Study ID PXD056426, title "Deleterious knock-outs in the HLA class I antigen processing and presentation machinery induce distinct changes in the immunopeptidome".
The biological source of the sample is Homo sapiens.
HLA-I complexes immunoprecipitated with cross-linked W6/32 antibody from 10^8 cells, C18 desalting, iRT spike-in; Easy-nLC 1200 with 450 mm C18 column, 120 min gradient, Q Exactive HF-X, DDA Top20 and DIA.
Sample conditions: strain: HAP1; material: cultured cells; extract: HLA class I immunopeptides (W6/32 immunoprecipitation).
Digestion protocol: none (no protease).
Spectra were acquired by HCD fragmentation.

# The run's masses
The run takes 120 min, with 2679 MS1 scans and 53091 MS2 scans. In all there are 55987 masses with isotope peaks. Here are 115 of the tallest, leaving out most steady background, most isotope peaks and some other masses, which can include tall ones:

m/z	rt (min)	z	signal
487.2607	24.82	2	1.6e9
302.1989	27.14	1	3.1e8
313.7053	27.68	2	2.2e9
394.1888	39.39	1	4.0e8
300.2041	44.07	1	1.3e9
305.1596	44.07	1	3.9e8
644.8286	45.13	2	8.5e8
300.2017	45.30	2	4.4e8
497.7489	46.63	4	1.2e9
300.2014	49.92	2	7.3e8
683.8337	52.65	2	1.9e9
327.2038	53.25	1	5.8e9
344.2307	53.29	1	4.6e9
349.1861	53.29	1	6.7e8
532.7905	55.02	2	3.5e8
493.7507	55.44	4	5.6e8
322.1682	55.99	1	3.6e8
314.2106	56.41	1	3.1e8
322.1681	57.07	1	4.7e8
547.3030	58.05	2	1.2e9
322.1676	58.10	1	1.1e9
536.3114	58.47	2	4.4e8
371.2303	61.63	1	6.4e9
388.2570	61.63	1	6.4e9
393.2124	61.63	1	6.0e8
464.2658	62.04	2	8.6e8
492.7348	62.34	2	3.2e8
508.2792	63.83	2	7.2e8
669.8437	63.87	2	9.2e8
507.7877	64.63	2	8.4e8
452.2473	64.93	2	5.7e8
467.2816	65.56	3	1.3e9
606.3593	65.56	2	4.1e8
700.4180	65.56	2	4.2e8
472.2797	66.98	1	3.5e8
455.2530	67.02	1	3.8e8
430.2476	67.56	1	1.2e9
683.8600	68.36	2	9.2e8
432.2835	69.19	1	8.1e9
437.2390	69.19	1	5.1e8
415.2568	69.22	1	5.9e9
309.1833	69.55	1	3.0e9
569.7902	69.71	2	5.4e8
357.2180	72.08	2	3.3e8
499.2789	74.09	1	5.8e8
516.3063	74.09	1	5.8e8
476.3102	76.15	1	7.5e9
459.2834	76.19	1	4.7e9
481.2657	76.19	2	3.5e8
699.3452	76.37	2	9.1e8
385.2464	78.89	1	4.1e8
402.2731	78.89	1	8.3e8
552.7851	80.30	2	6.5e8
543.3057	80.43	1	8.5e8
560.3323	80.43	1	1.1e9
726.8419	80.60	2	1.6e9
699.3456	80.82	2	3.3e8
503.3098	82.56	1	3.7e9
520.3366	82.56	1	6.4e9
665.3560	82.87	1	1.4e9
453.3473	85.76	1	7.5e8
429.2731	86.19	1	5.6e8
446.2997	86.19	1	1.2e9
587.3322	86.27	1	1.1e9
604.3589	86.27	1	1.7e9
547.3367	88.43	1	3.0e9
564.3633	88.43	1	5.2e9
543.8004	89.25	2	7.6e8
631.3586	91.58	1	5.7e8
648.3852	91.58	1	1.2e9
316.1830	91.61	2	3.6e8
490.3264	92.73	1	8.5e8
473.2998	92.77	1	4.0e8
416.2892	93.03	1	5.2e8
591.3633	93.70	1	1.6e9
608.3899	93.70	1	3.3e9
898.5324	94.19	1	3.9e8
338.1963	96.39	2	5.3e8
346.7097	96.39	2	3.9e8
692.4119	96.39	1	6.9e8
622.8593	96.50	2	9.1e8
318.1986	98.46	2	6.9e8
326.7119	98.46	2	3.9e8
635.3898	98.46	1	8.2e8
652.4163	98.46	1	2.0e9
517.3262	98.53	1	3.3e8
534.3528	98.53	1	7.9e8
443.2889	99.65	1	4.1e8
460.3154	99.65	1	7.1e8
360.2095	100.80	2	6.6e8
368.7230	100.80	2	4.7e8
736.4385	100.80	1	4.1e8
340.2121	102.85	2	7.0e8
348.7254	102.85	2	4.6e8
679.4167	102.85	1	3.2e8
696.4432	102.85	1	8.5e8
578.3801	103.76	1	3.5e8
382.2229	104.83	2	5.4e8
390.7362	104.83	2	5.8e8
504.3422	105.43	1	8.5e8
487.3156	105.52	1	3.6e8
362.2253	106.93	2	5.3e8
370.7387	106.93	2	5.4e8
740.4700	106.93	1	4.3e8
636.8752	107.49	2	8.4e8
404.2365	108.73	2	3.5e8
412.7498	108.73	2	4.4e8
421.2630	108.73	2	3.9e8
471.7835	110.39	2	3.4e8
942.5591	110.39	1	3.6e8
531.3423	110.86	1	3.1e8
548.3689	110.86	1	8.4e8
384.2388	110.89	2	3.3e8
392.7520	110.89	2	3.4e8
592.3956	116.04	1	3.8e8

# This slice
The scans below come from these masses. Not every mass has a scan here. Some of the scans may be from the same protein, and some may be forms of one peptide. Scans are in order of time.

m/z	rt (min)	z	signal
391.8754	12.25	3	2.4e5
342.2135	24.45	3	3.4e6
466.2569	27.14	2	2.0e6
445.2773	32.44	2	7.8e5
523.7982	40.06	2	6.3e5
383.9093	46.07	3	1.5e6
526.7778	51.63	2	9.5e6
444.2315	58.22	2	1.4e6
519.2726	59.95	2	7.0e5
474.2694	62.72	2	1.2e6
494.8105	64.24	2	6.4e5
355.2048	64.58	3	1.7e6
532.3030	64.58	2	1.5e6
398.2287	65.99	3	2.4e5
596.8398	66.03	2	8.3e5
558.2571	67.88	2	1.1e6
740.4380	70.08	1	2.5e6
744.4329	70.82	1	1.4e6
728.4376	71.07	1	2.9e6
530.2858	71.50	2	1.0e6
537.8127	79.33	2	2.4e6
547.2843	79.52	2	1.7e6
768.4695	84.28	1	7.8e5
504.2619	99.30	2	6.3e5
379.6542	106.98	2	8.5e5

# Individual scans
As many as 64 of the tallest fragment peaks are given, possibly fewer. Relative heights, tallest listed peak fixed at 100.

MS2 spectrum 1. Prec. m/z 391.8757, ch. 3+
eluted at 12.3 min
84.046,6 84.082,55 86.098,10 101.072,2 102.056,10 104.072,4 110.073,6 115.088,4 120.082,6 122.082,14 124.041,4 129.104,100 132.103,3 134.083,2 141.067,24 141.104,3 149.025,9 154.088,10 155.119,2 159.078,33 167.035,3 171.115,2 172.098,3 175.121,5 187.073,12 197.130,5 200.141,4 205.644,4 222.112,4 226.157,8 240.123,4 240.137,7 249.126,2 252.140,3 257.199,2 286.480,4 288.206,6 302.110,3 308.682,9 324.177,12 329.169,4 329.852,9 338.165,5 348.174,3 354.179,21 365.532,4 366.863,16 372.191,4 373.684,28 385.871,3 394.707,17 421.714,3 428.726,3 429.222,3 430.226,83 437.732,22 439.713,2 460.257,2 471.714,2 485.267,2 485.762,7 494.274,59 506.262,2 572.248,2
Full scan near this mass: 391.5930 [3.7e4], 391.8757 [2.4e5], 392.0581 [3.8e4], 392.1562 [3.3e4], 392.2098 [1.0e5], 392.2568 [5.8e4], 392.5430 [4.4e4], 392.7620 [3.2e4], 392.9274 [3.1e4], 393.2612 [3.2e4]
Annotation: y1 132.103; y2 288.206; y4 460.257; y5(2+) 308.682; y7(2+) 394.707; y8(2+) 430.226; y9(2+) 494.274; y9(3+) 329.852; b2 187.073; y8-17(2+) 421.714; y9-18(2+) 485.267; y9-17(2+) 485.762; a2 159.078; p-18(3+) 385.871; int(KAGD) 372.191; imm(E-18) 84.046; imm(K-17) 84.082; imm(L/I) 86.098; imm(E) 102.056
Candidate peptides:
* GEKAGDRGDRL: high
From: Eukaryotic translation initiation factor 4 gamma 1 (EIF4G1, Q04637)

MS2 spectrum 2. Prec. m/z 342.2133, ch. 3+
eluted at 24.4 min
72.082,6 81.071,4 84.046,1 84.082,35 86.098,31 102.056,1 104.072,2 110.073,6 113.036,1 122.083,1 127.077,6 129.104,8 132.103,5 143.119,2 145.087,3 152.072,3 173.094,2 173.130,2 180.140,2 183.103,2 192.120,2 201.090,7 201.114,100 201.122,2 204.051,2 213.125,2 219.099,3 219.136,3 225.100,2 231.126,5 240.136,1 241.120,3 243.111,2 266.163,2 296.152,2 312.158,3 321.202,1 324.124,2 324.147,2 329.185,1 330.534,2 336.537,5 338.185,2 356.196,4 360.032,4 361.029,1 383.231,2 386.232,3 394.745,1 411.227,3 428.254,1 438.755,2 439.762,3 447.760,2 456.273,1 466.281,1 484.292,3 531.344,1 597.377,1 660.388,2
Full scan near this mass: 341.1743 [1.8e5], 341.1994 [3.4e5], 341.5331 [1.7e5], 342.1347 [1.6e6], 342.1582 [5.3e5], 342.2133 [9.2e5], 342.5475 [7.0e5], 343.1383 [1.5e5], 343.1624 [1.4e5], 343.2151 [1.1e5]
Annotation: y1 132.103; y2 219.136; y3 356.196; y4 484.292; y5 597.377; b3 329.185; b4 428.254; y2-18 201.122; y3-18 338.185; y4-18 466.281; y8-18(2+) 439.762; b2-18 240.136; b2-17 241.120; b3-17 312.158; b4-17 411.227; b7-18(2+) 394.745; b8-17(2+) 438.755; p-17(3+) 336.537; imm(V) 72.082; imm(E-18) 84.046; imm(K-17) 84.082; imm(L/I) 86.098; imm(E) 102.056; imm(H) 110.073
Candidate peptides:
* KEAVIKHSL: high
From: Pumilio homolog 3 (PUM3, Q15397)

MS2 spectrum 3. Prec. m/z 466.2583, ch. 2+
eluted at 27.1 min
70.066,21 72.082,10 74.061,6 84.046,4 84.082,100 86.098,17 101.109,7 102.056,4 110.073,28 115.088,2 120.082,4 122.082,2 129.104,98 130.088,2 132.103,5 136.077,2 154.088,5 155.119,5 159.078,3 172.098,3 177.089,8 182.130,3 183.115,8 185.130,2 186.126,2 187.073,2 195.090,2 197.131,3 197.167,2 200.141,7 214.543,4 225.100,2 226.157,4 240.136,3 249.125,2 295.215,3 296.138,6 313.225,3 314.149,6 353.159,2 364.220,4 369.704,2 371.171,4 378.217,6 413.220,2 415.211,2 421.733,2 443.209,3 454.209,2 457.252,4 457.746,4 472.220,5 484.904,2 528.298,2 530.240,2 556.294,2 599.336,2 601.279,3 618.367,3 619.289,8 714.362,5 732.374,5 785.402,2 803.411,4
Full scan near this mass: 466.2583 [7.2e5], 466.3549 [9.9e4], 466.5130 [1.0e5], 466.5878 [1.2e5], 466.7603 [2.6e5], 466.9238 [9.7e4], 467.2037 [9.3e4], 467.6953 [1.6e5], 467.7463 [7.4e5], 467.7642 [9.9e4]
Annotation: y2 177.089; y3 314.149; y4 371.171; y5 472.220; y6 619.289; y7 732.374; y8 803.411; b2 200.141; b3 313.225; b6 618.367; b7(2+) 378.217; b8(2+) 421.733; y2-18 159.078; y3-18 296.138; y4-18 353.159; y5-18 454.209; y6-18 601.279; y7-18 714.362; y8-18 785.402; b2-18 182.130; b2-17 183.115; b3-18 295.215; b7-17(2+) 369.704; b8-17(2+) 413.220; a1 101.109; p-18(2+) 457.252; p-17(2+) 457.746; int(FTGH) 443.209; imm(T) 74.061; imm(K-17) 84.082; imm(L/I) 86.098; imm(H) 110.073; imm(F) 120.082
Candidate peptides:
* KAIFTGHSA: high
From: Histone-binding protein RBBP7 (RBBP7, Q16576)

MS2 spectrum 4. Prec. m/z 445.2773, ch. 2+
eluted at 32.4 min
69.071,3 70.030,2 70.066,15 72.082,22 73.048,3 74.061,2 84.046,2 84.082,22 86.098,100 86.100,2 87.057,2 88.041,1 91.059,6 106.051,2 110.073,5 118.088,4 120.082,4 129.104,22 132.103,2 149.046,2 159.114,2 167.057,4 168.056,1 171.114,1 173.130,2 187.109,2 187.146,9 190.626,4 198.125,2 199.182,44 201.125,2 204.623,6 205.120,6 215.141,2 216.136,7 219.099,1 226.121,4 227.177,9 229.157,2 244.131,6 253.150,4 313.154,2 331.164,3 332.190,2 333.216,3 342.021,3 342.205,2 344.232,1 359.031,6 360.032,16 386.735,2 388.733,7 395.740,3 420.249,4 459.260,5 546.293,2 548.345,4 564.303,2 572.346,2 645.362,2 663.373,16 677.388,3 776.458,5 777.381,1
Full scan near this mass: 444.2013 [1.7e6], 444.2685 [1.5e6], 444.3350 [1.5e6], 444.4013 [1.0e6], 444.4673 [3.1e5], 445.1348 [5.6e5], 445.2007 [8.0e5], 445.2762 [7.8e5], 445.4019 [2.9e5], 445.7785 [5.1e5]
Annotation: y1 118.088; y2 205.120; y3 333.216; y4 420.249; y5 548.345; y6 663.373; y6(2+) 332.190; y7 776.458; y7(2+) 388.733; b2 227.177; b3 342.205; b7(2+) 386.735; y2-18 187.109; y6-18 645.362; a2 199.182; int(KS-18) 198.125; int(KS) 216.136; int(DK) 244.131; int(DKS-18) 313.154; int(DKS) 331.164; int(KSK) 344.232; int(DKSK) 459.260; imm(V) 72.082; imm(K-17) 84.082; imm(L/I) 86.098; imm(D) 88.041
Candidate peptides:
* IIDKSKSV: high
From: Hydroxymethylglutaryl-CoA synthase, cytoplasmic (HMGCS1, Q01581)

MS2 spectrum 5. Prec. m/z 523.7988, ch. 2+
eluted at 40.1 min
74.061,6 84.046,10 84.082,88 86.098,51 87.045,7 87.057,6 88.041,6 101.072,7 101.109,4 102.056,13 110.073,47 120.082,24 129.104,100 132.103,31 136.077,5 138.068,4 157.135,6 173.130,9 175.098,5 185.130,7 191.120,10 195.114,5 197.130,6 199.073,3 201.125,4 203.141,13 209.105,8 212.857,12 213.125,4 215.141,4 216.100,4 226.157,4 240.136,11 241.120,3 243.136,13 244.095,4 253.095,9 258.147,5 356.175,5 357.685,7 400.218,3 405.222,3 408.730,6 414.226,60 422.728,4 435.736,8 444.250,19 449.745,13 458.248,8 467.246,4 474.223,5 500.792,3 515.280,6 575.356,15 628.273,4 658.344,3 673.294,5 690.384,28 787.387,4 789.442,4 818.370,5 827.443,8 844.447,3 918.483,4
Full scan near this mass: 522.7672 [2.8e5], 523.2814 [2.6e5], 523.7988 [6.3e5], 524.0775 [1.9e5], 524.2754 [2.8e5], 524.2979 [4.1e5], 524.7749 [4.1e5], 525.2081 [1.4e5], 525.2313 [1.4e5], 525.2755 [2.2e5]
Annotation: y1 132.103; y2 203.141; y7 789.442; y8 918.483; b2 258.147; b4 474.223; b7 844.447; b7(2+) 422.728; b8(2+) 458.248; y2-18 185.130; b2-18 240.136; b2-17 241.120; a1 101.109; p-17(2+) 515.280; imm(E-18) 84.046; imm(K-17) 84.082; imm(L/I) 86.098; imm(E) 102.056
Candidate peptides:
* KESEKELAL: fairly high
From: Cation-dependent mannose-6-phosphate receptor (M6PR, P20645)

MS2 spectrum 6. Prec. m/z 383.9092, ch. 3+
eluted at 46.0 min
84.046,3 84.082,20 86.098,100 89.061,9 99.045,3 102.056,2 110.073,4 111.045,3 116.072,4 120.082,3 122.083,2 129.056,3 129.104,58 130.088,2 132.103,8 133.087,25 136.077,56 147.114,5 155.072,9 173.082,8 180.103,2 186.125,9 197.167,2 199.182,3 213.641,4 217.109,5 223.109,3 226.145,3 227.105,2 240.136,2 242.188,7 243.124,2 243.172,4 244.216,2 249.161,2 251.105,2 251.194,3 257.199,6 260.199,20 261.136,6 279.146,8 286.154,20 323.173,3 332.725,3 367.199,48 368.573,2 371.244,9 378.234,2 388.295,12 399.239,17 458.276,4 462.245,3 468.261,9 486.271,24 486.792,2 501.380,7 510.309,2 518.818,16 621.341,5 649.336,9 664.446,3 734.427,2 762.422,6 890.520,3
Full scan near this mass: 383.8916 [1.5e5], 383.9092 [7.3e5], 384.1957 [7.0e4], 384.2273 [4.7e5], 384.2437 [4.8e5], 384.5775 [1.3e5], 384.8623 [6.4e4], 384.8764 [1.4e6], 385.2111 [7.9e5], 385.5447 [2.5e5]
Annotation: y1 132.103; y2 260.199; y3 388.295; y4 501.380; y4(2+) 251.194; y5 664.446; y5(2+) 332.725; b2 286.154; b3 399.239; b4 486.271; b5 649.336; b6 762.422; b7 890.520; y2-18 242.188; y2-17 243.172; b4-18 468.261; a3 371.244; a4 458.276; a5 621.341; a6 734.427; p-17(3+) 378.234; int(SY-28) 223.109; int(SY) 251.105; int(KK) 257.199; imm(E-18) 84.046; imm(K-17) 84.082; imm(L/I) 86.098; imm(E) 102.056; imm(Y) 136.077
Candidate peptides:
* REISYLKKL: high
From: Poly [ADP-ribose] polymerase 1 (PARP1, P09874)

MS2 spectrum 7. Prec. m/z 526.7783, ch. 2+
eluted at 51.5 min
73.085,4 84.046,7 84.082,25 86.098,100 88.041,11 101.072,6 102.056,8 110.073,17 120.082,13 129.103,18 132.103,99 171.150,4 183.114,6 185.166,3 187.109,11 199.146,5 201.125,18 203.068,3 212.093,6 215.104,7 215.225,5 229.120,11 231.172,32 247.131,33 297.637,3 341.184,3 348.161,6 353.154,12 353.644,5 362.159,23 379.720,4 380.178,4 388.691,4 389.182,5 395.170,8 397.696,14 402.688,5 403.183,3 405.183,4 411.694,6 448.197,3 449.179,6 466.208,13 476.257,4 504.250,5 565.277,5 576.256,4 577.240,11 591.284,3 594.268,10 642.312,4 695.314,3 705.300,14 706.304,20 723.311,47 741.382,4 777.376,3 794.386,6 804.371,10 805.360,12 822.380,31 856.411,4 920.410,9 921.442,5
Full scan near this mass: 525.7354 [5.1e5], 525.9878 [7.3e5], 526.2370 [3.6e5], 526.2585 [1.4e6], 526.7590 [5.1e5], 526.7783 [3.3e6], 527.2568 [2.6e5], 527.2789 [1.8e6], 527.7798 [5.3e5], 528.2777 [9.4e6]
Annotation: y1 132.103; y2 231.172; b3 395.170; b4 466.208; b5 594.268; b5(2+) 297.637; b6 723.311; b6(2+) 362.159; b7 822.380; b7(2+) 411.694; b8 921.442; b4-18 448.197; b4-17 449.179; b5-18 576.256; b5-17 577.240; b6-18 705.300; b6-18(2+) 353.154; b6-17(2+) 353.644; b7-18 804.371; b7-17 805.360; b7-18(2+) 402.688; b7-17(2+) 403.183; a1 101.072; a6 695.314; a7 794.386; int(VV-28) 171.150; int(VV) 199.146; int(EV-28) 201.125; int(EV) 229.120; imm(E-18) 84.046; imm(L/I) 86.098; imm(E) 102.056; imm(H) 110.073
Candidate peptides:
* QEHAQEVVL: high
From: Pumilio homolog 3 (PUM3, Q15397)

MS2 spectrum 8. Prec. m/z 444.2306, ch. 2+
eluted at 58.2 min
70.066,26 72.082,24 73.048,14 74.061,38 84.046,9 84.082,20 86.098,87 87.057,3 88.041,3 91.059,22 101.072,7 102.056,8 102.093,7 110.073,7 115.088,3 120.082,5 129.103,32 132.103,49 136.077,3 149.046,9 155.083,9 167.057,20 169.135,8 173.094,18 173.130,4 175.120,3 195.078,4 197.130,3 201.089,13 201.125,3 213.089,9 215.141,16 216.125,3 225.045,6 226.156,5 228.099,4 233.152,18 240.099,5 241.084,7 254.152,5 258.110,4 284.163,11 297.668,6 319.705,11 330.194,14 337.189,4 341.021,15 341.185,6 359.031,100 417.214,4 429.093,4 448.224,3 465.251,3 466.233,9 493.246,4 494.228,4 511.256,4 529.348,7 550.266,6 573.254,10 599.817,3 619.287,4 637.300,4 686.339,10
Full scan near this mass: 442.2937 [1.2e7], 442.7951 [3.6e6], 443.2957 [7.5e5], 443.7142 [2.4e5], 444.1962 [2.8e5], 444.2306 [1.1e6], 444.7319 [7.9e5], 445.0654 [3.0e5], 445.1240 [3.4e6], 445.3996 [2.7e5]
Annotation: y1 132.103; y2 233.152; b2 258.110; b5 511.256; y2-18 215.141; b2-18 240.099; b2-17 241.084; b5-18 493.246; b5-17 494.228; b6-18 550.266; b7-18 637.300; a1 101.072; int(GPV) 254.152; int(PVGS) 341.185; imm(P) 70.066; imm(V) 72.082; imm(T) 74.061; imm(E-18) 84.046; imm(L/I) 86.098; imm(E) 102.056
Candidate peptides:
* QEGPVGSTL: high
From: Myotubularin-related protein 5 (SBF1, O95248)

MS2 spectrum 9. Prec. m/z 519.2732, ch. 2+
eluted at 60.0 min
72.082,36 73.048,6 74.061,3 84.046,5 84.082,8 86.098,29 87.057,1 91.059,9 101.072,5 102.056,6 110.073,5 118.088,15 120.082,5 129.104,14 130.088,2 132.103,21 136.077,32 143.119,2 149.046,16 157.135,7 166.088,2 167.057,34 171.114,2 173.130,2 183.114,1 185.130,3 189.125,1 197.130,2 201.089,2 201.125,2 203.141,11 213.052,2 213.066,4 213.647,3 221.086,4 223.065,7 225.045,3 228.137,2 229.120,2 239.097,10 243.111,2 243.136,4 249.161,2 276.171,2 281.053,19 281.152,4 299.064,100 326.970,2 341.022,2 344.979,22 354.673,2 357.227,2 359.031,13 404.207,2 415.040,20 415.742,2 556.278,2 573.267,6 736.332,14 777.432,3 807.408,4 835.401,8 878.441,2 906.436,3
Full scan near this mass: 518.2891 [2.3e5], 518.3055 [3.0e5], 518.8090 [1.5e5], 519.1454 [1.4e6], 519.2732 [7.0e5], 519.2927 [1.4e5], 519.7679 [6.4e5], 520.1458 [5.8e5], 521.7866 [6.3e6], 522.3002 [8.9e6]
Annotation: y1 132.103; y2 203.141; b5 573.267; b6 736.332; b7 835.401; b8 906.436; y2-18 185.130; a1 74.061; a7 807.408; a8 878.441; imm(V) 72.082; imm(E-18) 84.046; imm(L/I) 86.098; imm(E) 102.056; imm(Y) 136.077
Candidate peptides:
* TERADYVAL: high
From: Agrin (AGRN, O00468)

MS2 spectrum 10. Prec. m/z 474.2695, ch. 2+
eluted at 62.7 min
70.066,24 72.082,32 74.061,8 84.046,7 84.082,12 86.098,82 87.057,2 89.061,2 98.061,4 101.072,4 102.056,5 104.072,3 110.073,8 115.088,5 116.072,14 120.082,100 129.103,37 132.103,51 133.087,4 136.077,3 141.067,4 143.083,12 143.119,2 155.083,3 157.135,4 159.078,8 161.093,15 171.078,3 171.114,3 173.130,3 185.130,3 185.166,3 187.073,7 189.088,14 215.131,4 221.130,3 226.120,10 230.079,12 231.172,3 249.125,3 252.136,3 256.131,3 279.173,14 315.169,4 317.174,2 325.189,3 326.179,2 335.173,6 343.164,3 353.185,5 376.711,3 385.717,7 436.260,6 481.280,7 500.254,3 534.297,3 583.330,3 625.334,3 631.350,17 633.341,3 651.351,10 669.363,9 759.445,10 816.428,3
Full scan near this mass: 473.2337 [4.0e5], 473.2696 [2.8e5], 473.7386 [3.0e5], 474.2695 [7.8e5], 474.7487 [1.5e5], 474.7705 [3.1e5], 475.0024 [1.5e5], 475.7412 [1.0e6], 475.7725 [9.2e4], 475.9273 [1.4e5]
Annotation: y1 132.103; y2 279.173; y5 534.297; y6 631.350; y7 759.445; b2 189.088; b7 669.363; b8 816.428; b2-18 171.078; b7-18 651.351; b7-18(2+) 326.179; a2 161.093; int(GT-18) 141.067; int(PG) 155.083; int(GT) 159.078; int(TF-28) 221.130; int(TF) 249.125; int(PPG) 252.136; int(PGT) 256.131; int(PPGT) 353.185; int(PPGTF) 500.254; imm(P) 70.066; imm(T) 74.061; imm(K-17) 84.082; imm(L/I) 86.098; imm(F) 120.082
Candidate peptides:
* STKPPGTFL: high
From: Signal transducer and activator of transcription 3 (STAT3, P40763)

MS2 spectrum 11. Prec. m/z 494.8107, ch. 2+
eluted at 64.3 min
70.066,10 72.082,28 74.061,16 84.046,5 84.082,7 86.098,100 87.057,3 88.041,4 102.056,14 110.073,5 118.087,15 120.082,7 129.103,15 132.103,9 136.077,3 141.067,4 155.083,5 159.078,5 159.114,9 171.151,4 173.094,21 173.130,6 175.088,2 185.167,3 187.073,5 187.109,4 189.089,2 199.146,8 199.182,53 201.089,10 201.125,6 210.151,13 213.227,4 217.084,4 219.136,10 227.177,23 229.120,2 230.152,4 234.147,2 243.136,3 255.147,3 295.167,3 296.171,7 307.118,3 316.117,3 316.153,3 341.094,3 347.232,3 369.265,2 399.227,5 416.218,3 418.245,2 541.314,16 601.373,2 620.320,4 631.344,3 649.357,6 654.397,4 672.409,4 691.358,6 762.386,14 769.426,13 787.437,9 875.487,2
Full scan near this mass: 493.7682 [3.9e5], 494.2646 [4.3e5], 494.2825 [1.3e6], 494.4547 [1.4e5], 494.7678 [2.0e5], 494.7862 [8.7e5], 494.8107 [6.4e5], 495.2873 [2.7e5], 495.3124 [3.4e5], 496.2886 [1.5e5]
Annotation: y1 132.103; y2 219.136; y3 347.232; y6 649.357; b2 227.177; y2-18 201.125; y6-18 631.344; a2 199.182; int(TK) 230.152; int(ISNT) 416.218; imm(T) 74.061; imm(K-17) 84.082; imm(L/I) 86.098; imm(N) 87.057
Candidate peptides:
* LIISNTKSL: high
From: Nesprin-2 (SYNE2, Q8WXH0)

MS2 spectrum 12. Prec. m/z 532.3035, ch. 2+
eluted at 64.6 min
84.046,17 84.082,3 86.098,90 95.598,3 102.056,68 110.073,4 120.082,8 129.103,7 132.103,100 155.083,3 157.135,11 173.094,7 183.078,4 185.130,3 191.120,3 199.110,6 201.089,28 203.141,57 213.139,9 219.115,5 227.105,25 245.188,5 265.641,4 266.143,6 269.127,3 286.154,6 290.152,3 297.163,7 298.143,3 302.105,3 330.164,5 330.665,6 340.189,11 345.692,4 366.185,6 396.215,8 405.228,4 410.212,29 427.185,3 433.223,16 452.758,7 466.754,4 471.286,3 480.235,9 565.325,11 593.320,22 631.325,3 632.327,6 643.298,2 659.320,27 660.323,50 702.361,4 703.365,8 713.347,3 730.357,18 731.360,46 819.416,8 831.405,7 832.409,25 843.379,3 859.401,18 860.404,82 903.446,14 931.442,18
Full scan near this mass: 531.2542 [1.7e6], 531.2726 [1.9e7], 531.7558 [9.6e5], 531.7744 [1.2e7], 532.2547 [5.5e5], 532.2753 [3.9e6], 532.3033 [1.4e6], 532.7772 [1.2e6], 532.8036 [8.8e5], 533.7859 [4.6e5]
Annotation: y1 132.103; y2 245.188; y4 471.286; b2 286.154; b4 480.235; b5 593.320; b5(2+) 297.163; b6(2+) 345.692; b7 819.416; b7(2+) 410.212; b8(2+) 466.754; b2-17 269.127; a5 565.325; int(LPE) 340.189; int(GHLP) 405.228; imm(E-18) 84.046; imm(L/I) 86.098; imm(E) 102.056; imm(H) 110.073
Candidate peptides:
* REGHLPEIL: high
From: Cystine/glutamate transporter (SLC7A11, Q9UPY5)

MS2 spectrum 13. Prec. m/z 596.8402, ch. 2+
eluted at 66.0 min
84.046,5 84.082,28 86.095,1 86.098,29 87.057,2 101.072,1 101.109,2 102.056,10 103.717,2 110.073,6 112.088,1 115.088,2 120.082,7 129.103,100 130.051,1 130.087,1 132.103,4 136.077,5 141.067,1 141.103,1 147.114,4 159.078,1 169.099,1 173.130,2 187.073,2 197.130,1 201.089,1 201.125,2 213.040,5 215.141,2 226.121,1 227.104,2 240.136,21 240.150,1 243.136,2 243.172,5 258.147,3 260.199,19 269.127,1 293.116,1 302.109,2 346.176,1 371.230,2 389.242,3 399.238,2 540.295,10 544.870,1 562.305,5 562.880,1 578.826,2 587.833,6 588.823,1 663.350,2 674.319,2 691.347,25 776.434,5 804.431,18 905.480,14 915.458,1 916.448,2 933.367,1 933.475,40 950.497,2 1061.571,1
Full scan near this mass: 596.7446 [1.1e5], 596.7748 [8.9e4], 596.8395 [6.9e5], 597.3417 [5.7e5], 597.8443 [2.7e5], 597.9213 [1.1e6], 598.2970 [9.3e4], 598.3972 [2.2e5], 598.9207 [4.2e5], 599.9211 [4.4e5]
Annotation: y1 132.103; y2 260.199; y3 389.242; b3 399.238; b4 562.305; b5 691.347; b5(2+) 346.176; b6 804.431; b7 933.475; b8 1061.571; y2-17 243.172; y3-18 371.230; b2-17 269.127; b5-17 674.319; b7-18 915.458; b7-17 916.448; a5 663.350; a6 776.434; a7 905.480; p-18(2+) 587.833; int(EI-28) 215.141; int(EK-18) 240.136; int(EI) 243.136; int(EK) 258.147; int(YE) 293.116; imm(E-18) 84.046; imm(K-17) 84.082; imm(L/I) 86.098; imm(K) 101.109; imm(E) 102.056; imm(R-17) 112.088; imm(Y) 136.077
Candidate peptides:
* REIYELEKL: high
From: Mitochondrial assembly of ribosomal large subunit protein 1 (MALSU1, Q96EH3)

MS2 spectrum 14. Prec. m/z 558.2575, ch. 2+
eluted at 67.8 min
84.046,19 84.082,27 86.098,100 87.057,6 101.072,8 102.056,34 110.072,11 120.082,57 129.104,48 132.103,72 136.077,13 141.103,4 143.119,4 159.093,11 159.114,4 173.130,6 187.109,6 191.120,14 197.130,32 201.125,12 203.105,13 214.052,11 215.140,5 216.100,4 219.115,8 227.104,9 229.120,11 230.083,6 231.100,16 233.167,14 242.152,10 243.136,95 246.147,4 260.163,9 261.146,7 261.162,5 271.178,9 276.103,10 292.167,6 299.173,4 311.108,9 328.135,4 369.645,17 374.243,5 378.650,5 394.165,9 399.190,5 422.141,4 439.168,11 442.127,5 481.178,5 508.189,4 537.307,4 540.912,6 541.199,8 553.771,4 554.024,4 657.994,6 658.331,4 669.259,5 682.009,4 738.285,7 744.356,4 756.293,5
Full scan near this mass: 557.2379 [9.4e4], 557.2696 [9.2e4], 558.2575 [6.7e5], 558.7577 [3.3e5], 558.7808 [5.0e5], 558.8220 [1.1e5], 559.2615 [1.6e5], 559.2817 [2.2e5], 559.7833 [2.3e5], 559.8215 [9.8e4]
Annotation: y1 132.103; y2 261.146; b2 231.100; b3 394.165; b4 541.199; b5 669.259; b6 756.293; y2-18 243.136; b6-18 738.285; a2 203.105; int(YM[+15.9949]Q) 439.168; imm(E-18) 84.046; imm(L/I) 86.098; imm(Q) 101.072; imm(E) 102.056; imm(Y) 136.077
Candidate peptides:
* TEYM[+15.9949]QSVEL: high
From: Kinesin heavy chain isoform 5A (KIF5A, Q12840)

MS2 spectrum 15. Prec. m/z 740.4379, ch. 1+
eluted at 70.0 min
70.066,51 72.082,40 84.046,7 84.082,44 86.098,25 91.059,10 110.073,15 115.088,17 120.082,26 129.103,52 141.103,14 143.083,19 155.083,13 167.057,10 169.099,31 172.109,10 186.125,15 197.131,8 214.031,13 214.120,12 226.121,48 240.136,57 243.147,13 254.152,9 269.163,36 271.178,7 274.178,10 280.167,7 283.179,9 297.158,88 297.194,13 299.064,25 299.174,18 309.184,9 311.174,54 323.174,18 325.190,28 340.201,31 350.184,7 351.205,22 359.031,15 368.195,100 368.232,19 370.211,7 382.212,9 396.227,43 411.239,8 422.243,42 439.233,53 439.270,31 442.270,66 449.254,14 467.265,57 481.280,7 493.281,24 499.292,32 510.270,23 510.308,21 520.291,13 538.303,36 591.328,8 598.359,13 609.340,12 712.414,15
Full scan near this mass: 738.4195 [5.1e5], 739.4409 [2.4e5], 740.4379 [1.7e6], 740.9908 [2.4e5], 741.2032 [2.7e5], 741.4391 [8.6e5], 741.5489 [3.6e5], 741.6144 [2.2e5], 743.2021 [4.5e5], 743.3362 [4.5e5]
Annotation: y3 274.178; y5 442.270; y6 499.292; y7 598.359; b2 143.083; b4 299.174; b5 396.227; b6 467.265; b7 538.303; b8 609.340; b6-18 449.254; b7-18 520.291; b8-18 591.328; a2 115.088; a4 271.178; a5 368.232; a6 439.270; a7 510.308; int(AAA) 214.120; int(GPA) 226.121; int(PAA) 240.136; int(VGP) 254.152; int(GPAA) 297.158; int(PAAA) 311.174; int(AVGP) 325.190; imm(P) 70.066; imm(V) 72.082; imm(L/I) 86.098
Candidate peptides:
* AAVGPAAAL: high
From: Forkhead box protein D1 (FOXD1, Q16676)

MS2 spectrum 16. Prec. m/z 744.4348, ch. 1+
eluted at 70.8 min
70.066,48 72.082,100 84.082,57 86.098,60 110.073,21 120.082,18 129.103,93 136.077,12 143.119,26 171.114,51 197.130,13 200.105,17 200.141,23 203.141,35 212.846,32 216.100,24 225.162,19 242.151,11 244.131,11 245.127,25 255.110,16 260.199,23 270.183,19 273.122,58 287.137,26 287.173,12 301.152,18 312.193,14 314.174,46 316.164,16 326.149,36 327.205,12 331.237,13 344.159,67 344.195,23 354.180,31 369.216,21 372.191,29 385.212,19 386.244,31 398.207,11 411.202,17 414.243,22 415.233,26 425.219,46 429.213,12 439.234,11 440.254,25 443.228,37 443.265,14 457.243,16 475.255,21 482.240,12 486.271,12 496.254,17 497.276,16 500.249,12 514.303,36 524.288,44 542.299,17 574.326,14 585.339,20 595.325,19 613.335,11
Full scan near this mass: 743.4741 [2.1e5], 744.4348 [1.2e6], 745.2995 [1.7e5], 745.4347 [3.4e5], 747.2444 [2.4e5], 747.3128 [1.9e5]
Annotation: y2 203.141; y6 475.255; y7 574.326; b2 171.114; b3 270.183; b4 327.205; b5 414.243; b7 542.299; b8 613.335; y6-18 457.243; b7-18 524.288; b8-18 595.325; a2 143.119; a5 386.244; a7 514.303; a8 585.339; int(GAA) 200.105; int(SGA) 216.100; int(VGS) 244.131; int(GSGA) 273.122; int(SGAA) 287.137; int(VGSG) 301.152; imm(V) 72.082; imm(L/I) 86.098
Candidate peptides:
* GIVGSGAAL: fairly high
* GLVNASAL: very low
From: V-type proton ATPase 21 kDa proteolipid subunit c'' (ATP6V0B, Q99437)

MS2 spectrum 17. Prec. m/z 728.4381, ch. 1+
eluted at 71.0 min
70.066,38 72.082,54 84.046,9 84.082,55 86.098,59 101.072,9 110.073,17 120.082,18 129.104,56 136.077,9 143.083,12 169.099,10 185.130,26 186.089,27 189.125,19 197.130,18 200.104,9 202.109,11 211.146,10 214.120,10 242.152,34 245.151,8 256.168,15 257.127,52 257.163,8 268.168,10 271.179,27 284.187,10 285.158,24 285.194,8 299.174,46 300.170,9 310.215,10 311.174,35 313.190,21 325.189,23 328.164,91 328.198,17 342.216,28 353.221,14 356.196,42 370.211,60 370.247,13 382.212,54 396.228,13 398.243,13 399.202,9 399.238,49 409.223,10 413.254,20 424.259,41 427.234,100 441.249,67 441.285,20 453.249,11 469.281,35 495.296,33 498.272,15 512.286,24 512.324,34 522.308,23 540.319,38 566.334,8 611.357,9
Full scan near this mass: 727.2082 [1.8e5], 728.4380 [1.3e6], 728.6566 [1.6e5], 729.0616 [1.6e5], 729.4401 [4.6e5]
Annotation: y2 189.125; b2 143.083; b3 242.152; b4 299.174; b5 356.196; b6 427.234; b7 540.319; b8 611.357; b6-18 409.223; b7-18 522.308; a4 271.179; a5 328.198; a6 399.238; a7 512.324; int(GGA) 186.089; int(VGG) 214.120; int(ALA) 256.168; int(AVGG) 285.158; int(GALA) 313.190; imm(V) 72.082; imm(L/I) 86.098
Candidate peptides:
* AAVGGALAV: low
* LAGGVAAAV: low
From: Interferon alpha-inducible protein 27-like protein 2 (IFI27L2, Q9H2X8), if the peptide is right

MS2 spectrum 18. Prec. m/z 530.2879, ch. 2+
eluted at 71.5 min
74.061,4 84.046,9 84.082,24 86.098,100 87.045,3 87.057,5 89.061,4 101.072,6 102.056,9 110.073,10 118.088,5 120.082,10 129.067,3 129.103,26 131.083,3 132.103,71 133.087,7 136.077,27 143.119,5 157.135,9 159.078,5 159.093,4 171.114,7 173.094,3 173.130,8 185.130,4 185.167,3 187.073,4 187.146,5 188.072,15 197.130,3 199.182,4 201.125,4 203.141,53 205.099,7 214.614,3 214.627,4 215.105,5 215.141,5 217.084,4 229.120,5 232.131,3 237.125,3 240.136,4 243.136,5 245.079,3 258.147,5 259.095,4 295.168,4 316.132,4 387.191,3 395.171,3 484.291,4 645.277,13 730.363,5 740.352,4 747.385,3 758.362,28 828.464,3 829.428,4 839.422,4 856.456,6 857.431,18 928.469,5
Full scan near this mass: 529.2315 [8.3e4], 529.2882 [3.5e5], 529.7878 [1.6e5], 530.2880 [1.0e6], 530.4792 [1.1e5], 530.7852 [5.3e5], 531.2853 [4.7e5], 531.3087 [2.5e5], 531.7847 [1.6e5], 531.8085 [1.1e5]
Annotation: y1 132.103; y2 203.141; b2 258.147; b3 387.191; b5 645.277; b6 758.362; b7 857.431; b8 928.469; y2-18 185.130; b2-18 240.136; b6-18 740.352; b7-18 839.422; a6 730.363; a7 829.428; int(VA-28) 143.119; int(VA) 171.114; int(EL-28) 215.141; int(EL) 243.136; int(EE) 259.095; imm(E-18) 84.046; imm(K-17) 84.082; imm(L/I) 86.098; imm(E) 102.056
Candidate peptides:
* KEEEELVAL: high
From: Troponin T, fast skeletal muscle (TNNT3, P45378) (or a close relative)

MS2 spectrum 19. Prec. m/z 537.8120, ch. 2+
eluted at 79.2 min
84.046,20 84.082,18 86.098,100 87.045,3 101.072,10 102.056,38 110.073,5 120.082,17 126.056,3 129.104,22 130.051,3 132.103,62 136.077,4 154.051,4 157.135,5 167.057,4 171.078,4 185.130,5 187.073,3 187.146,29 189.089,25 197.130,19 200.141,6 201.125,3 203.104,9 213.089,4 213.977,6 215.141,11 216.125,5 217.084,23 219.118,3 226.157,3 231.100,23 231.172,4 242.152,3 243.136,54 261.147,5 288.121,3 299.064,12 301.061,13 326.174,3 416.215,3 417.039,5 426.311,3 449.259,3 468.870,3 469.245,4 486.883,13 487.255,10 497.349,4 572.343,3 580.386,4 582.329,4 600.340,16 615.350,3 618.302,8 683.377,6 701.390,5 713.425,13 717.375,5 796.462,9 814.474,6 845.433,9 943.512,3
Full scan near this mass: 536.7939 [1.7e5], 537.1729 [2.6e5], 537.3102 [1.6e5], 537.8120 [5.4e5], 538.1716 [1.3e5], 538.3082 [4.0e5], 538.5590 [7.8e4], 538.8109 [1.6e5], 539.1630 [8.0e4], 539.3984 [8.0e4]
Annotation: y1 132.103; y2 261.147; b2 217.084; b3 288.121; b4 416.215; b5 487.255; b6 600.340; b7 713.425; b8 814.474; b9 943.512; y2-18 243.136; b5-18 469.245; b6-18 582.329; b8-18 796.462; a2 189.089; a6 572.343; int(AI-28) 157.135; int(AI) 185.130; int(LT-28) 187.146; int(LT-18) 197.130; int(AK) 200.141; int(TE-28) 203.104; int(TE-18) 213.089; int(LT) 215.141; int(TE) 231.100; int(KAIL) 426.311; imm(E-18) 84.046; imm(K-17) 84.082; imm(L/I) 86.098; imm(E) 102.056
Candidate peptides:
* SEAKAILTEL: high
From: Protein WWC2 (WWC2, Q6AWC2)

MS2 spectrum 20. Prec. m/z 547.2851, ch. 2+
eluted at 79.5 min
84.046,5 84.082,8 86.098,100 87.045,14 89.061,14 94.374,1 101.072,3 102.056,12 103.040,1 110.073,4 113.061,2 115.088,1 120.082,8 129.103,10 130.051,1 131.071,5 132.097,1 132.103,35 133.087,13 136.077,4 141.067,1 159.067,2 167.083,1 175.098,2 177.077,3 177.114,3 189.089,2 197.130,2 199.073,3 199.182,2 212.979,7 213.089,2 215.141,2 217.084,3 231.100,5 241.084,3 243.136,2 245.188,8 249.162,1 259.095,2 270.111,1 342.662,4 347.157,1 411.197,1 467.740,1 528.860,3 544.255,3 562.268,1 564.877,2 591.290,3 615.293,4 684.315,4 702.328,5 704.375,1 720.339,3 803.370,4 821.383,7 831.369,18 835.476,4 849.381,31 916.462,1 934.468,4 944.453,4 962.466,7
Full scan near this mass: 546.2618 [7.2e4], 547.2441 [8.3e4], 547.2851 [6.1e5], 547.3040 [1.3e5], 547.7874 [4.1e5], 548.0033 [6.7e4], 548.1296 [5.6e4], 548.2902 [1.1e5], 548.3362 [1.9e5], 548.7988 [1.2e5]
Annotation: y1 132.103; y2 245.188; y7 835.476; b2 259.095; b4 562.268; b6 720.339; b7 849.381; b8 962.466; b2-18 241.084; b4-18 544.255; b5-18 615.293; b6-18 702.328; b7-18 831.369; b8-18 944.453; a1 102.056; a2 231.100; a7 821.383; a8 934.468; int(SE-28) 189.089; int(SE-18) 199.073; int(EL-28) 215.141; int(SE) 217.084; int(EL) 243.136; imm(E-18) 84.046; imm(L/I) 86.098; imm(F) 120.082
Candidate peptides:
* EEFRASELL: high
From: RNA helicase aquarius (AQR, O60306)

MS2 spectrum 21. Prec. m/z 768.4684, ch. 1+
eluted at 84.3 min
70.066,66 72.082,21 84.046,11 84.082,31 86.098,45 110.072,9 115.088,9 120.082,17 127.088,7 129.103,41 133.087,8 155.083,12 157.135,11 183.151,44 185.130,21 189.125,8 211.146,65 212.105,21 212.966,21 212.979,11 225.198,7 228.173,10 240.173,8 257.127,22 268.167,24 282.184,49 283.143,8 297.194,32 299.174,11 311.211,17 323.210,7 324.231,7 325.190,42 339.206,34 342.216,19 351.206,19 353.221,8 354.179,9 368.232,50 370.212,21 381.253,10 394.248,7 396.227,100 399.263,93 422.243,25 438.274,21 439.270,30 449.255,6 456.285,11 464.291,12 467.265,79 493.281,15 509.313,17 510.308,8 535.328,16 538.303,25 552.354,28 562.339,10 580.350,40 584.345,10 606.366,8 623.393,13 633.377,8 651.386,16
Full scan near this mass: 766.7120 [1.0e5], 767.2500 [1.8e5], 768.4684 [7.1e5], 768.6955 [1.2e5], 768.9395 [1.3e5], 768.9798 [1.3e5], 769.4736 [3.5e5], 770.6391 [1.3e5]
Annotation: y2 189.125; y4 399.263; y5 456.285; y7 584.345; b2 185.130; b5 370.212; b6 467.265; b7 580.350; b8 651.386; y4-18 381.253; b6-18 449.255; b7-18 562.339; b8-18 633.377; a2 157.135; a3 228.173; a5 342.216; a6 439.270; a7 552.354; a8 623.393; int(GGP) 212.105; int(GPL) 268.167; int(PLA) 282.184; int(AGGP) 283.143; int(LAGG) 299.174; int(GGPL) 325.190; int(GPLA) 339.206; imm(P) 70.066; imm(V) 72.082; imm(L/I) 86.098
Candidate peptides:
* ALAGGPLAV: high
From: Coronin-7 (CORO7, P57737)

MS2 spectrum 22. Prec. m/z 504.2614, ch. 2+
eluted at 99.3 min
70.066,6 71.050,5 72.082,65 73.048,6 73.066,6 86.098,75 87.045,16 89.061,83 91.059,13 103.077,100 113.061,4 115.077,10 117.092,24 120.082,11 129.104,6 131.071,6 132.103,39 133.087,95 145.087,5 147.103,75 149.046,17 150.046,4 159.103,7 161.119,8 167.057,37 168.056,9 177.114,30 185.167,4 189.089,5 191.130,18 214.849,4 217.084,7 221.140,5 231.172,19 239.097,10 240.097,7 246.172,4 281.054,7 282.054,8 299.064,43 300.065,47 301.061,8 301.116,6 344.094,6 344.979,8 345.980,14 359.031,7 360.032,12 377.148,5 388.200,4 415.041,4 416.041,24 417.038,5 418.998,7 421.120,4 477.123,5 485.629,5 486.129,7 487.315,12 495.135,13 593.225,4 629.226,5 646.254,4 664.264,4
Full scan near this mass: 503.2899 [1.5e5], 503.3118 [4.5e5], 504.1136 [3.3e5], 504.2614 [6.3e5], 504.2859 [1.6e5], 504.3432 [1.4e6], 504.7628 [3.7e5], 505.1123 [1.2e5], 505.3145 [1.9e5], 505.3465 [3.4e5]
Annotation: y1 132.103; y2 231.172; b2 217.084; b5 593.225; b6 664.264; b6-18 646.254; a2 189.089; int(NDA) 301.116; int(FND) 377.148; imm(V) 72.082; imm(L/I) 86.098; imm(F) 120.082
Candidate peptides:
* SEFNDAIVI: high
From: Neuralized-like protein 4 (NEURL4, Q96JN8)

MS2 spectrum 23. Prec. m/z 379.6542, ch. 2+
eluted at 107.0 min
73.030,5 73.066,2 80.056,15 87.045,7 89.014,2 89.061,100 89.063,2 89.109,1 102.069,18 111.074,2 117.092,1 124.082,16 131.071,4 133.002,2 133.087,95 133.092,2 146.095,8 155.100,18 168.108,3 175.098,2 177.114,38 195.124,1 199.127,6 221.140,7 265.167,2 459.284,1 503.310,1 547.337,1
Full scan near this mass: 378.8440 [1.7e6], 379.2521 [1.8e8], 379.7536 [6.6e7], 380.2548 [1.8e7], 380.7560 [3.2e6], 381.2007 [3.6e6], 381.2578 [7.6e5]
Annotation: no assignments
Candidate peptides: unidentified

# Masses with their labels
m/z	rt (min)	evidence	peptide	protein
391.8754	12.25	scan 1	GEKAGDRGDRL	EIF4G1
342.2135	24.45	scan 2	KEAVIKHSL	PUM3
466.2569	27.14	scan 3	KAIFTGHSA	RBBP7
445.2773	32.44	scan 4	IIDKSKSV	HMGCS1
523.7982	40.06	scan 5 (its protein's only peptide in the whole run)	KESEKELAL	M6PR (rests on one peptide)
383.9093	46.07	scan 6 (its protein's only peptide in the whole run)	REISYLKKL	PARP1 (rests on one peptide)
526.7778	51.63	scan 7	QEHAQEVVL	PUM3
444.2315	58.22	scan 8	QEGPVGSTL	SBF1
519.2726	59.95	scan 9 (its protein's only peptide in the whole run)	TERADYVAL	AGRN (rests on one peptide)
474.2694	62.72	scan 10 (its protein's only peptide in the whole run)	STKPPGTFL	STAT3 (rests on one peptide)
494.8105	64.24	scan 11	LIISNTKSL	SYNE2
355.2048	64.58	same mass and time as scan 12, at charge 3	REGHLPEIL	SLC7A11
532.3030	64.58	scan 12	REGHLPEIL	SLC7A11
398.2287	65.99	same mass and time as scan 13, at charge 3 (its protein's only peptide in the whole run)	REIYELEKL	MALSU1 (rests on one peptide)
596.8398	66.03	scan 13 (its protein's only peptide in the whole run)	REIYELEKL	MALSU1 (rests on one peptide)
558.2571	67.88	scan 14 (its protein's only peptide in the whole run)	TEYM[+15.9949]QSVEL	KIF5A (rests on one peptide)
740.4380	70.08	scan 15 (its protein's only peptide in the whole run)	AAVGPAAAL	FOXD1 (rests on one peptide)
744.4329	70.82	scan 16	GIVGSGAAL	ATP6V0B
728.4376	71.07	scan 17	AAVGGALAV (uncertain)	IFI27L2, if the peptide is right
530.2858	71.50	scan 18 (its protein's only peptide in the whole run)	KEEEELVAL	TNNT3 (or a close relative) (rests on one peptide)
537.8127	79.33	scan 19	SEAKAILTEL	WWC2
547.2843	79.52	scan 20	EEFRASELL	AQR
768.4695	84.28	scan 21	ALAGGPLAV	CORO7
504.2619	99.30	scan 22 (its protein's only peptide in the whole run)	SEFNDAIVI	NEURL4 (rests on one peptide)
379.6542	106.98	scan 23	unassigned	-

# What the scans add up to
- Scans 2 and 7: 2 peptides of Pumilio homolog 3 (PUM3, Q15397). These scans cover residues 319-327 and 495-503 of its 648 residues.